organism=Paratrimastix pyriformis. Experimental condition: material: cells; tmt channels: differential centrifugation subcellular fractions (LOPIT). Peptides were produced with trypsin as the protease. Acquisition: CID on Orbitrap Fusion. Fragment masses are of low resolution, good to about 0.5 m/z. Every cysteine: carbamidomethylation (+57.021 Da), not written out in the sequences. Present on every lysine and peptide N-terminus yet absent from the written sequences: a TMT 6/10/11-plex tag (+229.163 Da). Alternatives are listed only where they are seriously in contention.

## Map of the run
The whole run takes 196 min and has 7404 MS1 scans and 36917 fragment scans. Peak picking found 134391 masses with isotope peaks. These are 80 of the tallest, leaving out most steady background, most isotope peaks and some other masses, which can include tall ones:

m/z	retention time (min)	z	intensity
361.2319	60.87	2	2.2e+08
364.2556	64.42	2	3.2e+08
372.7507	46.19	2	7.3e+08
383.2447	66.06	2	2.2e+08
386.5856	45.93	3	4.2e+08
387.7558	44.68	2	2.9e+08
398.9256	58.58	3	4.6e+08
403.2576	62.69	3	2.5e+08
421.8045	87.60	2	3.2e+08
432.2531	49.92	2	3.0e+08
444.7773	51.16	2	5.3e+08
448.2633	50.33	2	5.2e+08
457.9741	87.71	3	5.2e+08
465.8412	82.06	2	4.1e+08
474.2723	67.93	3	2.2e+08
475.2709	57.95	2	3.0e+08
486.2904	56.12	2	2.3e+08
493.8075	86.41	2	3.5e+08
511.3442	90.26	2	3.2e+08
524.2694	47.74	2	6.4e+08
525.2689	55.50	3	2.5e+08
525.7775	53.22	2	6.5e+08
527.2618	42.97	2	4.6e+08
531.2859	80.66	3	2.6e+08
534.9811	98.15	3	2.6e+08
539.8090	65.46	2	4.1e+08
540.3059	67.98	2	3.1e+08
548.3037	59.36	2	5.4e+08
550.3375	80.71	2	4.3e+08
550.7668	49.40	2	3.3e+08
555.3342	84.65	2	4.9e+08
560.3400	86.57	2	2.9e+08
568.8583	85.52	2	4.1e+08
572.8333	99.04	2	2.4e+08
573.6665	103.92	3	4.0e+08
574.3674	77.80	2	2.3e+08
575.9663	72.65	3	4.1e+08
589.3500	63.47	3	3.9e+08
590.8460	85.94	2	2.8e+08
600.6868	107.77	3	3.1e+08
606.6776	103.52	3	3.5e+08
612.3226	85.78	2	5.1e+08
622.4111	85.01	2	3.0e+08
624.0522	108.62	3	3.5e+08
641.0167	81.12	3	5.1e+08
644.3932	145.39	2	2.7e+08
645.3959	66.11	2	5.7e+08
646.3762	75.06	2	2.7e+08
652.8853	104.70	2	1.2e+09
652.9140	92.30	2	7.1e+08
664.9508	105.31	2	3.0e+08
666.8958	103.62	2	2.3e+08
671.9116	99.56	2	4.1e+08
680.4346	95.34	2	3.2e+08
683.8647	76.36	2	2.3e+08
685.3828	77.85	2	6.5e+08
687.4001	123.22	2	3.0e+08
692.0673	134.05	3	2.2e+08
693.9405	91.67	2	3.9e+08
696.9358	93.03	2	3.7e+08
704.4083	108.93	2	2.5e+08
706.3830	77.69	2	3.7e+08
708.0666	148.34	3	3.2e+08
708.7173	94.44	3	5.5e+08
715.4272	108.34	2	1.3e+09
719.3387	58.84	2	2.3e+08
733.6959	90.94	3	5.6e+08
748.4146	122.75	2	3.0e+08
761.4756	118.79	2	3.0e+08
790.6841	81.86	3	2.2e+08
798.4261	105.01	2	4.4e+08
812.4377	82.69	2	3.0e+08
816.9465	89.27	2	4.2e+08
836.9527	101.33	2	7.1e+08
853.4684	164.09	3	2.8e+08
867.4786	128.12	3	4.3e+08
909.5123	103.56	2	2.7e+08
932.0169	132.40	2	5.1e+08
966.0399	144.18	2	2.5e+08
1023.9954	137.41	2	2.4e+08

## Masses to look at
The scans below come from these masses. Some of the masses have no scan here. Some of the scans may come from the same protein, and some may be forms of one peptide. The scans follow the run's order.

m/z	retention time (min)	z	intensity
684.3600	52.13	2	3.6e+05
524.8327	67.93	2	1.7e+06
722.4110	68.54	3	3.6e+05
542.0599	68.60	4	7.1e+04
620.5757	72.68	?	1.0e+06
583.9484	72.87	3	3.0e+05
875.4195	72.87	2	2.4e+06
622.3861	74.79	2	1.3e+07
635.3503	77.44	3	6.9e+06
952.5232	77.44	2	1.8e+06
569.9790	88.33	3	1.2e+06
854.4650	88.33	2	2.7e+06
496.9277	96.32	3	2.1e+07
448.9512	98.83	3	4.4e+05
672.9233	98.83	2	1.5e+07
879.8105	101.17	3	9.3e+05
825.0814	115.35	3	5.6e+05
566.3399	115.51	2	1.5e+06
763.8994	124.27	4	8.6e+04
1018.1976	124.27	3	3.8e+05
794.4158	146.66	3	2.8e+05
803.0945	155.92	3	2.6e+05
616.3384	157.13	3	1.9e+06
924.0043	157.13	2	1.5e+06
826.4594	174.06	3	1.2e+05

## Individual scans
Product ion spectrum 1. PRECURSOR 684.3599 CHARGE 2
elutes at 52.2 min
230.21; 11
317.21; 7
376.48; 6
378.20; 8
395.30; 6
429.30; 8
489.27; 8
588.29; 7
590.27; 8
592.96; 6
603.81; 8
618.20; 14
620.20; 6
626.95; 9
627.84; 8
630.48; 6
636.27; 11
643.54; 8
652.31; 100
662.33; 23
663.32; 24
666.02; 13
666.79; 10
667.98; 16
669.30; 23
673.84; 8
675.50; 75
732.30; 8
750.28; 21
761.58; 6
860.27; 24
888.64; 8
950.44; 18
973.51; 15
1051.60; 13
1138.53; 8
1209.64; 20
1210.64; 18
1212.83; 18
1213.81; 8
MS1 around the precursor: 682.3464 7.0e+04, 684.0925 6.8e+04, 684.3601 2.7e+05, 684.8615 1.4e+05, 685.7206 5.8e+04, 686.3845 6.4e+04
Peak labels: b1 = 317.21; y3-NH3 = 378.20; y3 = 395.30; b3 = 489.27; a4 = 590.27; b4 = 618.20; y6 = 636.27; prec-H2O(2+) = 675.50; b5 = 732.30; y7 = 750.28; b7 = 860.27; y9 = 950.44; b8 = 973.51; y10 = 1051.60
Leading candidate: STAENGALYGR (0.99)
Protein: Profilin (PAPYR_7063, A0ABQ8UHU8)

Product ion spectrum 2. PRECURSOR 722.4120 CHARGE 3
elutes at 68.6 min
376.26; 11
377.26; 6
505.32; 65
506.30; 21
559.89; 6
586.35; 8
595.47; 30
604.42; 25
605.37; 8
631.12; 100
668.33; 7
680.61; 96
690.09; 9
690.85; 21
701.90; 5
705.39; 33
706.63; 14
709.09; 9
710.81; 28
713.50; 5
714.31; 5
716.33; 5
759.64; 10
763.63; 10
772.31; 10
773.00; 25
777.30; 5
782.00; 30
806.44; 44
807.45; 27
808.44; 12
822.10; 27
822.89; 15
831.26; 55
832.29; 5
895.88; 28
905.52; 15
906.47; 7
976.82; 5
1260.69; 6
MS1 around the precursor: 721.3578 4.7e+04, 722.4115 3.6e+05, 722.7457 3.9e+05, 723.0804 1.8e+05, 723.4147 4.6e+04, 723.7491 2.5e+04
Peak labels: y1 = 376.26; y2 = 505.32; y2 isotope = 506.30; b9(2+) = 559.89; b10(2+) = 595.47; y3 = 604.42; y3 isotope = 605.37; b11(2+) = 631.12; b12(2+) = 680.61; y4 = 705.39; b14-H2O(2+) = 772.31; y5 = 806.44; y5 isotope = 807.45; b15-H2O(2+) = 822.10; b15(2+) = 831.26; b16(2+) = 895.88; y6 = 905.52; y6 isotope = 906.47; b11 = 1260.69
Leading candidate: RLESSTAGSAAVTTVEK (0.99)
Protein: Exo-beta-D-glucosaminidase (PAPYR_3238, A0ABQ8UQ41)

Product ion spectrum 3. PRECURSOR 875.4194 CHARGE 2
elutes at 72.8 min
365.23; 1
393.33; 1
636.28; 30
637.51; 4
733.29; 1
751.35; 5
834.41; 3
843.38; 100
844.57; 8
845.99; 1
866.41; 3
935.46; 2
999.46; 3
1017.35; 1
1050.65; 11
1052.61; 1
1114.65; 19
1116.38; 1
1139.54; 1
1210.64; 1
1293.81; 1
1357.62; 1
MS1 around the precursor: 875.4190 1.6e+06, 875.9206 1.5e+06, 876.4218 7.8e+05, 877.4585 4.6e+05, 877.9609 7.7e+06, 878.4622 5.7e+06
Peak labels: a1 = 365.23; y6 = 636.28; y7 = 751.35; prec-H2O(2+) = 866.41; b7 = 999.46; b8 = 1114.65
Leading candidate: YM[Oxidation]ASTAEN[Deamidated]GALYGR (0.90)
Protein: Profilin (PAPYR_7063, A0ABQ8UHU8)

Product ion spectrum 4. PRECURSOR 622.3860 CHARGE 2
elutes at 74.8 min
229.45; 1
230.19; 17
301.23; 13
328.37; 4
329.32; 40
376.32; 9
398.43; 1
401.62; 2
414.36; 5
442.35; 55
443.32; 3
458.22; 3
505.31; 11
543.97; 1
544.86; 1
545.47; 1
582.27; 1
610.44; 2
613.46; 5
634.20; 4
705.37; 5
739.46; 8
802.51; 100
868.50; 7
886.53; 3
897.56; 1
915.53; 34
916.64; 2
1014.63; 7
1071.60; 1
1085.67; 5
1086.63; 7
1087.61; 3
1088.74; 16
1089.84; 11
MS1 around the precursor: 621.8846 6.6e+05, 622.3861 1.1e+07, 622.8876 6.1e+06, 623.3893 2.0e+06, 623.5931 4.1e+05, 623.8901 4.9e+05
Peak labels: a1 = 301.23; b1 = 329.32; y1 = 376.32; a2 = 414.36; b2 = 442.35; b2 isotope = 443.32; y6(2+) = 458.22; y2 = 505.31; b4 = 610.44; prec-H2O(2+) = 613.46; y4 = 705.37; b5 = 739.46; y5 = 802.51; b6 = 868.50; y6-H2O = 897.56; y6 = 915.53; y6 isotope = 916.64
Leading candidate: VLPAEEK (0.99)
Protein: Thioredoxin reductase (PAPYR_1168, A0ABQ8US97)

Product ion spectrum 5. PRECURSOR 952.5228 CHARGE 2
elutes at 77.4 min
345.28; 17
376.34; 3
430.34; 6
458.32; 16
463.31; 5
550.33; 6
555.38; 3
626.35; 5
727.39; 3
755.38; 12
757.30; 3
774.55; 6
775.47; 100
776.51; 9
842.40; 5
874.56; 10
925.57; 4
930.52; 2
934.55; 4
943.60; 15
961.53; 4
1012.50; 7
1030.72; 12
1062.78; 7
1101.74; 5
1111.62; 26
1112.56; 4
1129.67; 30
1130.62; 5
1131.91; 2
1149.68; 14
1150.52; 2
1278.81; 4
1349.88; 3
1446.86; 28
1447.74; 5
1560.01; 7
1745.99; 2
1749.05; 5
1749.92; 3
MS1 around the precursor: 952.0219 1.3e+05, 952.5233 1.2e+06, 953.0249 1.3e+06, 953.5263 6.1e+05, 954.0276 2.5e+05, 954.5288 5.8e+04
Peak labels: b1 = 345.28; y1 = 376.34; a2 = 430.34; b2 = 458.32; y2 = 463.31; y3 = 550.33; b3 = 555.38; b4 = 626.35; a5 = 727.39; b5 = 755.38; y5 = 775.47; y5 isotope = 776.51; b6 = 842.40; y6 = 874.56; b7-H2O = 925.57; y7 = 961.53; b8-H2O = 1012.50; b8 = 1030.72; y8 = 1062.78; a9 = 1101.74; b9-H2O = 1111.62; b9-H2O isotope = 1112.56; b9 = 1129.67; b9 isotope = 1130.62; y9 = 1149.68; y9 isotope = 1150.52; y10 = 1278.81; y11 = 1349.88; y12 = 1446.86; y12 isotope = 1447.74; y13 = 1560.01
Leading candidate: DLPAESTSVPQSSK (0.99)
Protein: Thioredoxin reductase (PAPYR_1168, A0ABQ8US97)

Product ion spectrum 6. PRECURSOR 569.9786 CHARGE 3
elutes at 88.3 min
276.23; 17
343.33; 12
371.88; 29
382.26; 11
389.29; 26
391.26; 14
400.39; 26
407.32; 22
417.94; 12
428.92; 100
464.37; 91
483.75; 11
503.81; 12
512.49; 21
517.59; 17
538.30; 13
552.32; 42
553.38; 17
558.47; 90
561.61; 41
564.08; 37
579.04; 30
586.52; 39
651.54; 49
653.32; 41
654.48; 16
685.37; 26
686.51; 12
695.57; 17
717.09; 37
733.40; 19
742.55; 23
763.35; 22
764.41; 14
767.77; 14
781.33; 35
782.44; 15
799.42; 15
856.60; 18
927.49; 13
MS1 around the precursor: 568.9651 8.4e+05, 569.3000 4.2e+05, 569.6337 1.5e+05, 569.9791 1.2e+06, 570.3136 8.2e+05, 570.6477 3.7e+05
Peak labels: y2 = 276.23; y3 = 389.29; b7(2+) = 428.92; b8(2+) = 464.37; y9(2+) = 483.75; y10(2+) = 512.49; y4 = 552.32; y4 isotope = 553.38; a3 = 558.47; y11(2+) = 561.61; prec-H2O(3+) = 564.08; b10(2+) = 579.04; b3 = 586.52; b11-H2O(2+) = 651.54; y5 = 653.32; y5 isotope = 654.48; b4 = 685.37; b4 isotope = 686.51; b12(2+) = 717.09; b5 = 742.55; y6-H2O = 763.35; b13(2+) = 767.77; y6 = 781.33; y6 isotope = 782.44; b6 = 799.42; b7 = 856.60; b8 = 927.49
Leading candidate: ELNVGGGAQTYITR (0.99)
Protein: Profilin (PAPYR_7063, A0ABQ8UHU8)

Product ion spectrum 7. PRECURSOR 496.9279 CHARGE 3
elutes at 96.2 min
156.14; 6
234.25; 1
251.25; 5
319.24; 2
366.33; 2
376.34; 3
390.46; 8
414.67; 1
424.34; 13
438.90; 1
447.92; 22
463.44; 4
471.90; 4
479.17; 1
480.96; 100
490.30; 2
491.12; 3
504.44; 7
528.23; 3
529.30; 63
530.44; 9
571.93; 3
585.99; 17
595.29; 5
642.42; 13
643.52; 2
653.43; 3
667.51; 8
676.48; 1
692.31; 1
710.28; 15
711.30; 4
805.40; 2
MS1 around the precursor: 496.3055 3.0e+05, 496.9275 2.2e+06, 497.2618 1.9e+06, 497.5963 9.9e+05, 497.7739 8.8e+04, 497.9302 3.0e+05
Peak labels: y7(2+) = 424.34; b5(2+) = 447.92; prec-H2O(3+) = 491.12; b6(2+) = 504.44; y5 = 595.29; b3 = 642.42; b3 isotope = 643.52; y6 = 710.28; y6 isotope = 711.30
Leading candidate: M[Oxidation]QHHDIHGIR (0.60); another sequence or form (0.40)
Protein: PSI domain-containing protein (PAPYR_664, A0ABQ8UX15), if the peptide is right

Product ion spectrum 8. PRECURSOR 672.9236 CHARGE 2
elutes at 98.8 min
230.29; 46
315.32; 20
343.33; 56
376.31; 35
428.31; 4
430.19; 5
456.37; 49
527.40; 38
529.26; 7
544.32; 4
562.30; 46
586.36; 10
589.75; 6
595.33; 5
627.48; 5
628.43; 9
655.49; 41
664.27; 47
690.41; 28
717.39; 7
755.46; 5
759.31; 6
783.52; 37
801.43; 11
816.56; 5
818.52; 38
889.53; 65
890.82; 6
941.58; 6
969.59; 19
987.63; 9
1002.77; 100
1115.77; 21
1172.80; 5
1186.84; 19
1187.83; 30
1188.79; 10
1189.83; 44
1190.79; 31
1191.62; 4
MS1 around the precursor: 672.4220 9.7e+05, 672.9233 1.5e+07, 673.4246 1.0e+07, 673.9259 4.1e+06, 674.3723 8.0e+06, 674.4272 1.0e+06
Peak labels: a1 = 315.32; b1 = 343.33; y1 = 376.31; a2 = 428.31; b2 = 456.37; b3 = 527.40; y2-H2O = 544.32; y2 = 562.30; a4 = 627.48; b4 = 655.49; prec-H2O(2+) = 664.27; y3 = 690.41; a5 = 755.46; b5 = 783.52; y4-NH3 = 801.43; y4 = 818.52; y5 = 889.53; a6 = 941.58; b6 = 969.59; y6 = 1002.77
Leading candidate: ILAQQWK (0.98)
Protein: Thioredoxin reductase (PAPYR_1168, A0ABQ8US97)

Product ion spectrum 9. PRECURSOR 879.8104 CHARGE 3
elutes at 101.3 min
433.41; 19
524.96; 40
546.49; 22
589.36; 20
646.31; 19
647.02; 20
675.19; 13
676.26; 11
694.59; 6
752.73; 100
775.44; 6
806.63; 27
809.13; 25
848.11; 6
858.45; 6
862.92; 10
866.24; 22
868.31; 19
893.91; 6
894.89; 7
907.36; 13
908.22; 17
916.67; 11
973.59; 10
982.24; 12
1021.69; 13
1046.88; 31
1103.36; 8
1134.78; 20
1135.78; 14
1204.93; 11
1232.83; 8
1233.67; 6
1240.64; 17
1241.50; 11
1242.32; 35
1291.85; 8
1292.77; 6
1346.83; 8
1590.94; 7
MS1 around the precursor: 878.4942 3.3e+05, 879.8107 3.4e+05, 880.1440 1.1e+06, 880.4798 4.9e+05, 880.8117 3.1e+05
Peak labels: y2 = 433.41; b5(2+) = 524.96; y3 = 546.49; b6(2+) = 589.36; b7(2+) = 646.31; b9(2+) = 752.73; y5 = 806.63; b10(2+) = 809.13; b11(2+) = 866.24; b12(2+) or b4-NH3 = 916.67; b13(2+) = 982.24; y7 = 1021.69; b14(2+) = 1046.88; b15(2+) = 1103.36; y8 = 1134.78; y8 isotope = 1135.78; b7 = 1291.85; b7 isotope = 1292.77; y10 = 1346.83
Leading candidate: AQFKDENPDLNTMELGK (0.99)
Protein: Thioredoxin reductase (PAPYR_1168, A0ABQ8US97)

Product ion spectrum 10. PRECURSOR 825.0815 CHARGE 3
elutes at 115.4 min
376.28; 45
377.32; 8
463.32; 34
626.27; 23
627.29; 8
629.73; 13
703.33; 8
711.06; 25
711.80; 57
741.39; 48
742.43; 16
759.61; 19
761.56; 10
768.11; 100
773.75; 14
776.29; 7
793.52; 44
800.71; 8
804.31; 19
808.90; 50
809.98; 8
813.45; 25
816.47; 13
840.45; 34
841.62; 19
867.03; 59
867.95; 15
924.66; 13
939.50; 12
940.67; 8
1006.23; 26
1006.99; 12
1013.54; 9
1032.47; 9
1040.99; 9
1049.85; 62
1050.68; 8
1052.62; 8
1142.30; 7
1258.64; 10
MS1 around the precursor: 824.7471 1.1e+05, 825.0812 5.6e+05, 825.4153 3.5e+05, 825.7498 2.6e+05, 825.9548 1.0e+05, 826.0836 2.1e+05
Peak labels: y1 = 376.28; y1 isotope = 377.32; y2 = 463.32; y3 = 626.27; y3 isotope = 627.29; b9(2+) = 629.73; b10(2+) = 711.80; y4 = 741.39; y4 isotope = 742.43; b11(2+) = 768.11; y5 = 840.45; y5 isotope = 841.62; b13(2+) = 867.03; b14(2+) = 924.66; y6 = 939.50; y6 isotope = 940.67; b15(2+) = 1006.23; y16-NH3(2+) or y16-H2O(2+) = 1032.47; b16(2+) = 1049.85; y7 = 1052.62; b9 = 1258.64
Leading candidate: YN[Deamidated]SGSYNNQYLVVDYSK (0.35); YNSGSYNN[Deamidated]QYLVVDYSK (0.25); YNSGSYN[Deamidated]NQYLVVDYSK (0.20); YNSGSYNNQ[Deamidated]YLVVDYSK (0.15)
Protein: Phospholipase B-like (PAPYR_3662, A0ABQ8UPQ3)

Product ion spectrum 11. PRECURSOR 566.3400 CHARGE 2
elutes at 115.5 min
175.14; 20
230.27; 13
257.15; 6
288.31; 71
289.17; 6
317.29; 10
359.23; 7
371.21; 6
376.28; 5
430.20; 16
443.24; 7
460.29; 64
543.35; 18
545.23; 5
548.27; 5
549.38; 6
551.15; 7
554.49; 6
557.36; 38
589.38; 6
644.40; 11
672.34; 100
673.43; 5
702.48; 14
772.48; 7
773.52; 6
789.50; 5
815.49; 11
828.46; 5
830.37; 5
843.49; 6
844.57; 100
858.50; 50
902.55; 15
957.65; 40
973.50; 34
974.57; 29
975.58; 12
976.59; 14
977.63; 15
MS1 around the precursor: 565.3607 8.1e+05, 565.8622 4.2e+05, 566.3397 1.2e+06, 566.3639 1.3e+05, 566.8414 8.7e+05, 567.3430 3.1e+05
Peak labels: y1 = 175.14; y2-NH3 = 257.15; b1 = 317.29; b2 = 430.20; y3-NH3 = 443.24; y3 = 460.29; b3 = 543.35; prec-H2O(2+) = 557.36; y4 = 589.38; a4 = 644.40; b4 = 672.34; b4 isotope = 673.43; y5 = 702.48; y6 = 815.49; b5 = 858.50; b6 = 957.65
Leading candidate: SILEWVR (0.99)
Protein: Phospholipase B-like (PAPYR_3662, A0ABQ8UPQ3)

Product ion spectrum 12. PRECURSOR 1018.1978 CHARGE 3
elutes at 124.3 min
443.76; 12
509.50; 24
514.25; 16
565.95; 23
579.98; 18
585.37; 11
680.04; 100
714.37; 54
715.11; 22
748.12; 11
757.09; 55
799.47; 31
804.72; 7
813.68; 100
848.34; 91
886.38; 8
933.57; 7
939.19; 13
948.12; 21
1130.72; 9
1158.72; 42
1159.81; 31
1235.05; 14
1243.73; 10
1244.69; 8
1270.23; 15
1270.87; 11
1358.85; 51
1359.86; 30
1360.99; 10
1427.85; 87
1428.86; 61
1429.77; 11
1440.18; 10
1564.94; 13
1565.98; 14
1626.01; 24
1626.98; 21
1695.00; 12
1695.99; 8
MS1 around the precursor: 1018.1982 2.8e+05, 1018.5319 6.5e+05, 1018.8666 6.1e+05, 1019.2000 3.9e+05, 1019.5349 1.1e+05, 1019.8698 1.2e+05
Peak labels: b5(2+) = 443.76; b6(2+) = 509.50; b7(2+) = 565.95; y10(2+) = 579.98; y5 = 585.37; b9(2+) = 680.04; y13(2+) = 714.37; b11-H2O(2+) = 748.12; b11(2+) = 757.09; y15(2+) = 799.47; b12-H2O(2+) = 804.72; b12(2+) = 813.68; y16(2+) = 848.34; b5 = 886.38; y8 = 933.57; b15-H2O(2+) = 939.19; b15(2+) = 948.12; b7 = 1130.72; y10 = 1158.72; y10 isotope = 1159.81; b20(2+) = 1235.05; b8 = 1243.73; b8 isotope = 1244.69; b21(2+) = 1270.23; b9 = 1358.85; b9 isotope = 1359.86; y13 = 1427.85; y13 isotope = 1428.86; b24(2+) = 1440.18; b12 = 1626.01; b12 isotope = 1626.98; y16 = 1695.00; y16 isotope = 1695.99
Leading candidate: EQHYVMILDPGIPTAPQQGYAPLER (0.99)
Protein: Maltase (PAPYR_2103, A0ABQ8UQU4)

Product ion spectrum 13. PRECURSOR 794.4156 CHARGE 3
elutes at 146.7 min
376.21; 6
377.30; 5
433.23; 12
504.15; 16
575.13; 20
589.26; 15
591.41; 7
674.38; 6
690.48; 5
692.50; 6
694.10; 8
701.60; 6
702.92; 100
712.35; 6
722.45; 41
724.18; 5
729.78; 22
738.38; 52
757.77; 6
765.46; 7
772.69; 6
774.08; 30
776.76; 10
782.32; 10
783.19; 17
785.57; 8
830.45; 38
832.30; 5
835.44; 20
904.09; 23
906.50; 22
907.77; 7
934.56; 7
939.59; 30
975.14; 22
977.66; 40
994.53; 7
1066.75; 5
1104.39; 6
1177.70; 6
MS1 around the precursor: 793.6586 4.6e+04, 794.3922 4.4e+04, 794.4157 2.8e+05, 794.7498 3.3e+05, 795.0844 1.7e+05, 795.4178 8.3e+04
Peak labels: b1 = 377.30; y3 = 433.23; y4 = 504.15; y5 = 575.13; b9(2+) = 589.26; b3 = 591.41; b11-H2O(2+) = 694.10; b11(2+) = 702.92; y6 = 722.45; b12(2+) = 738.38; b13(2+) = 774.08; b14(2+) = 830.45; y7 = 835.44; b15(2+) = 904.09; y8 = 906.50; b6 = 934.56; b16(2+) = 939.59; b17(2+) = 975.14; y9 = 977.66; b19(2+) = 1104.39; b9 = 1177.70
Leading candidate: FTLSQQDGANIAAIFAAEER (0.99)
Protein: Profilin (PAPYR_7063, A0ABQ8UHU8)

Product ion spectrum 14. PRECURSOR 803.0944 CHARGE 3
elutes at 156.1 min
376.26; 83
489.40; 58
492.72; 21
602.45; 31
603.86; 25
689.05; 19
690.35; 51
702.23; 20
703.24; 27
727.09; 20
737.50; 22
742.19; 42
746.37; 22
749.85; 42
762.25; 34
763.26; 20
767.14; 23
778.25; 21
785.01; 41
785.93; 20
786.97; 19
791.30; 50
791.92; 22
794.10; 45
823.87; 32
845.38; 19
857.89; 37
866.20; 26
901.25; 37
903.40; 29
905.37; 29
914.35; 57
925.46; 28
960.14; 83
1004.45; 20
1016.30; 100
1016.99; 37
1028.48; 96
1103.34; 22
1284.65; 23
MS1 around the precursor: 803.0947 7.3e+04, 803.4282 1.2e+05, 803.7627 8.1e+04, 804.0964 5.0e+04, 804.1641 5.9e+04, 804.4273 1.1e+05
Peak labels: none made
Leading candidate: no confident match

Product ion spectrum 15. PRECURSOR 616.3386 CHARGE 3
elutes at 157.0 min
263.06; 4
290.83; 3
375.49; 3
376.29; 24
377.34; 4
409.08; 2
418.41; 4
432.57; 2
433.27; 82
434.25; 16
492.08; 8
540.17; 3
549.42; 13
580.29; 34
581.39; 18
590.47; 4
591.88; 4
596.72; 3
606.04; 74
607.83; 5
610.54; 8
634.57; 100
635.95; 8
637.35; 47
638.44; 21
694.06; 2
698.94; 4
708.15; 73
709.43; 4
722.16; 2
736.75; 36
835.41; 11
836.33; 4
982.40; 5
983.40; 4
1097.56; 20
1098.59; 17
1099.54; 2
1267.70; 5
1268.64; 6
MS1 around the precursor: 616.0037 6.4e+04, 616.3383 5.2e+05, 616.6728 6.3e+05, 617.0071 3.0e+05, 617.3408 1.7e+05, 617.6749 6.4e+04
Peak labels: y3(2+) = 290.83; y1 = 376.29; y2 = 433.27; y2 isotope = 434.25; b7-H2O(2+) = 540.17; b7(2+) = 549.42; y3 = 580.29; b8-H2O(2+) = 596.72; b8(2+) = 606.04; prec-H2O(3+) = 610.54; b9(2+) = 634.57; y4 = 637.35; y4 isotope = 638.44; b10-H2O(2+) = 698.94; b10(2+) = 708.15; b11(2+) = 736.75; b5 = 835.41; b5 isotope = 836.33; b6 = 982.40; b6 isotope = 983.40; b7 = 1097.56; b7 isotope = 1098.59; b9 = 1267.70
Leading candidate: FEDTLFDIGFGK (0.99)
Protein: Phospholipase B-like (PAPYR_3662, A0ABQ8UPQ3)

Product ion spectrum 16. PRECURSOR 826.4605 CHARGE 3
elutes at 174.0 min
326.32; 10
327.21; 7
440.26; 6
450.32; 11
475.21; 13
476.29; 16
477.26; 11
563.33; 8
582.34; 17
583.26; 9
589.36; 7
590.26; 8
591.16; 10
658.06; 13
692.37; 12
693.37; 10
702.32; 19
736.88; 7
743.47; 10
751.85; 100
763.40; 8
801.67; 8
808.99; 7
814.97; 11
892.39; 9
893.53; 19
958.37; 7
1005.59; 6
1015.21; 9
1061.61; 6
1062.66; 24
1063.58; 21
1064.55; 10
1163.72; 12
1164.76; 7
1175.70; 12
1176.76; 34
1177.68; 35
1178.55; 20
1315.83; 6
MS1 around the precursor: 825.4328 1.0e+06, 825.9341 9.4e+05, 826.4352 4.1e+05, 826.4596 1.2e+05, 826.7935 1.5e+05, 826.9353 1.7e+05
Peak labels: y3 = 450.32; y4 = 563.33; b9(2+) = 582.34; y11(2+) = 658.06; y5 = 692.37; b12(2+) = 736.88; y6 = 763.40; b13(2+) = 801.67; b15(2+) = 893.53; b16(2+) = 958.37; y8 = 1005.59; b8 = 1062.66; b9 = 1163.72; b9 isotope = 1164.76
Leading candidate: AAYLQTGQTPLVELAELFQR (0.90)
Protein: Wings apart-like protein C-terminal domain-containing protein (PAPYR_5968, A0ABQ8UGA5)

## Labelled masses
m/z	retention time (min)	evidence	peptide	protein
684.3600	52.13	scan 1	STAENGALYGR	Profilin (A0ABQ8UHU8)
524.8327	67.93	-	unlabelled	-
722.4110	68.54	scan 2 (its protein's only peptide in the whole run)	RLESSTAGSAAVTTVEK	Exo-beta-D-glucosaminidase (A0ABQ8UQ41) (rests on one peptide)
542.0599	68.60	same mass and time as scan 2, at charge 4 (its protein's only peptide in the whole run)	RLESSTAGSAAVTTVEK	Exo-beta-D-glucosaminidase (A0ABQ8UQ41) (rests on one peptide)
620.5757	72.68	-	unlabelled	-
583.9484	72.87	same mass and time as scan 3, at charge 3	YM[Oxidation]ASTAEN[Deamidated]GALYGR	Profilin (A0ABQ8UHU8)
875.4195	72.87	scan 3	YM[Oxidation]ASTAEN[Deamidated]GALYGR	Profilin (A0ABQ8UHU8)
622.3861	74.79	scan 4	VLPAEEK	Thioredoxin reductase (A0ABQ8US97)
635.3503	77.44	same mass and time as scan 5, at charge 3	DLPAESTSVPQSSK	Thioredoxin reductase (A0ABQ8US97)
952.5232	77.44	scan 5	DLPAESTSVPQSSK	Thioredoxin reductase (A0ABQ8US97)
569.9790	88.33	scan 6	ELNVGGGAQTYITR	Profilin (A0ABQ8UHU8)
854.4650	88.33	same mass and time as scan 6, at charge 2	ELNVGGGAQTYITR	Profilin (A0ABQ8UHU8)
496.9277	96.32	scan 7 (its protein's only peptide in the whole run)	M[Oxidation]QHHDIHGIR (uncertain)	PSI domain-containing protein (A0ABQ8UX15), if the peptide is right (rests on one peptide)
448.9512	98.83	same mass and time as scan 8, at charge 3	ILAQQWK	Thioredoxin reductase (A0ABQ8US97)
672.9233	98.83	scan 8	ILAQQWK	Thioredoxin reductase (A0ABQ8US97)
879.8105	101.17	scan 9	AQFKDENPDLNTMELGK	Thioredoxin reductase (A0ABQ8US97)
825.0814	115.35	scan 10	YN[Deamidated]SGSYNNQYLVVDYSK (site uncertain)	Phospholipase B-like (A0ABQ8UPQ3)
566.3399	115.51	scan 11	SILEWVR	Phospholipase B-like (A0ABQ8UPQ3)
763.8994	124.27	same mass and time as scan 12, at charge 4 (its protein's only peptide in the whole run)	EQHYVMILDPGIPTAPQQGYAPLER	Maltase (A0ABQ8UQU4) (rests on one peptide)
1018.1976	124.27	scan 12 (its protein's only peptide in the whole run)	EQHYVMILDPGIPTAPQQGYAPLER	Maltase (A0ABQ8UQU4) (rests on one peptide)
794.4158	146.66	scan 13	FTLSQQDGANIAAIFAAEER	Profilin (A0ABQ8UHU8)
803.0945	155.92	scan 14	unlabelled	-
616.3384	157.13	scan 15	FEDTLFDIGFGK	Phospholipase B-like (A0ABQ8UPQ3)
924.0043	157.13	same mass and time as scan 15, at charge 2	FEDTLFDIGFGK	Phospholipase B-like (A0ABQ8UPQ3)
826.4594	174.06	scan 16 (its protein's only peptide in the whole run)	AAYLQTGQTPLVELAELFQR	Wings apart-like protein C-terminal domain-containing protein (A0ABQ8UGA5) (rests on one peptide)

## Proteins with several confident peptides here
- Scans 1, 3, 6 and 13: 4 peptides of Profilin (PAPYR_7063, A0ABQ8UHU8). These scans cover residues 35-54, 57-70 and 86-99 of its 146 residues.
- Scans 4, 5, 8 and 9: 4 peptides of Thioredoxin reductase (PAPYR_1168, A0ABQ8US97). These scans cover residues 31-51, 106-122 and 130-136 of its 208 residues.
- Scans 10, 11 and 15: 3 peptides of Phospholipase B-like (PAPYR_3662, A0ABQ8UPQ3). These scans cover residues 48-59, 299-305 and 326-342 of its 608 residues.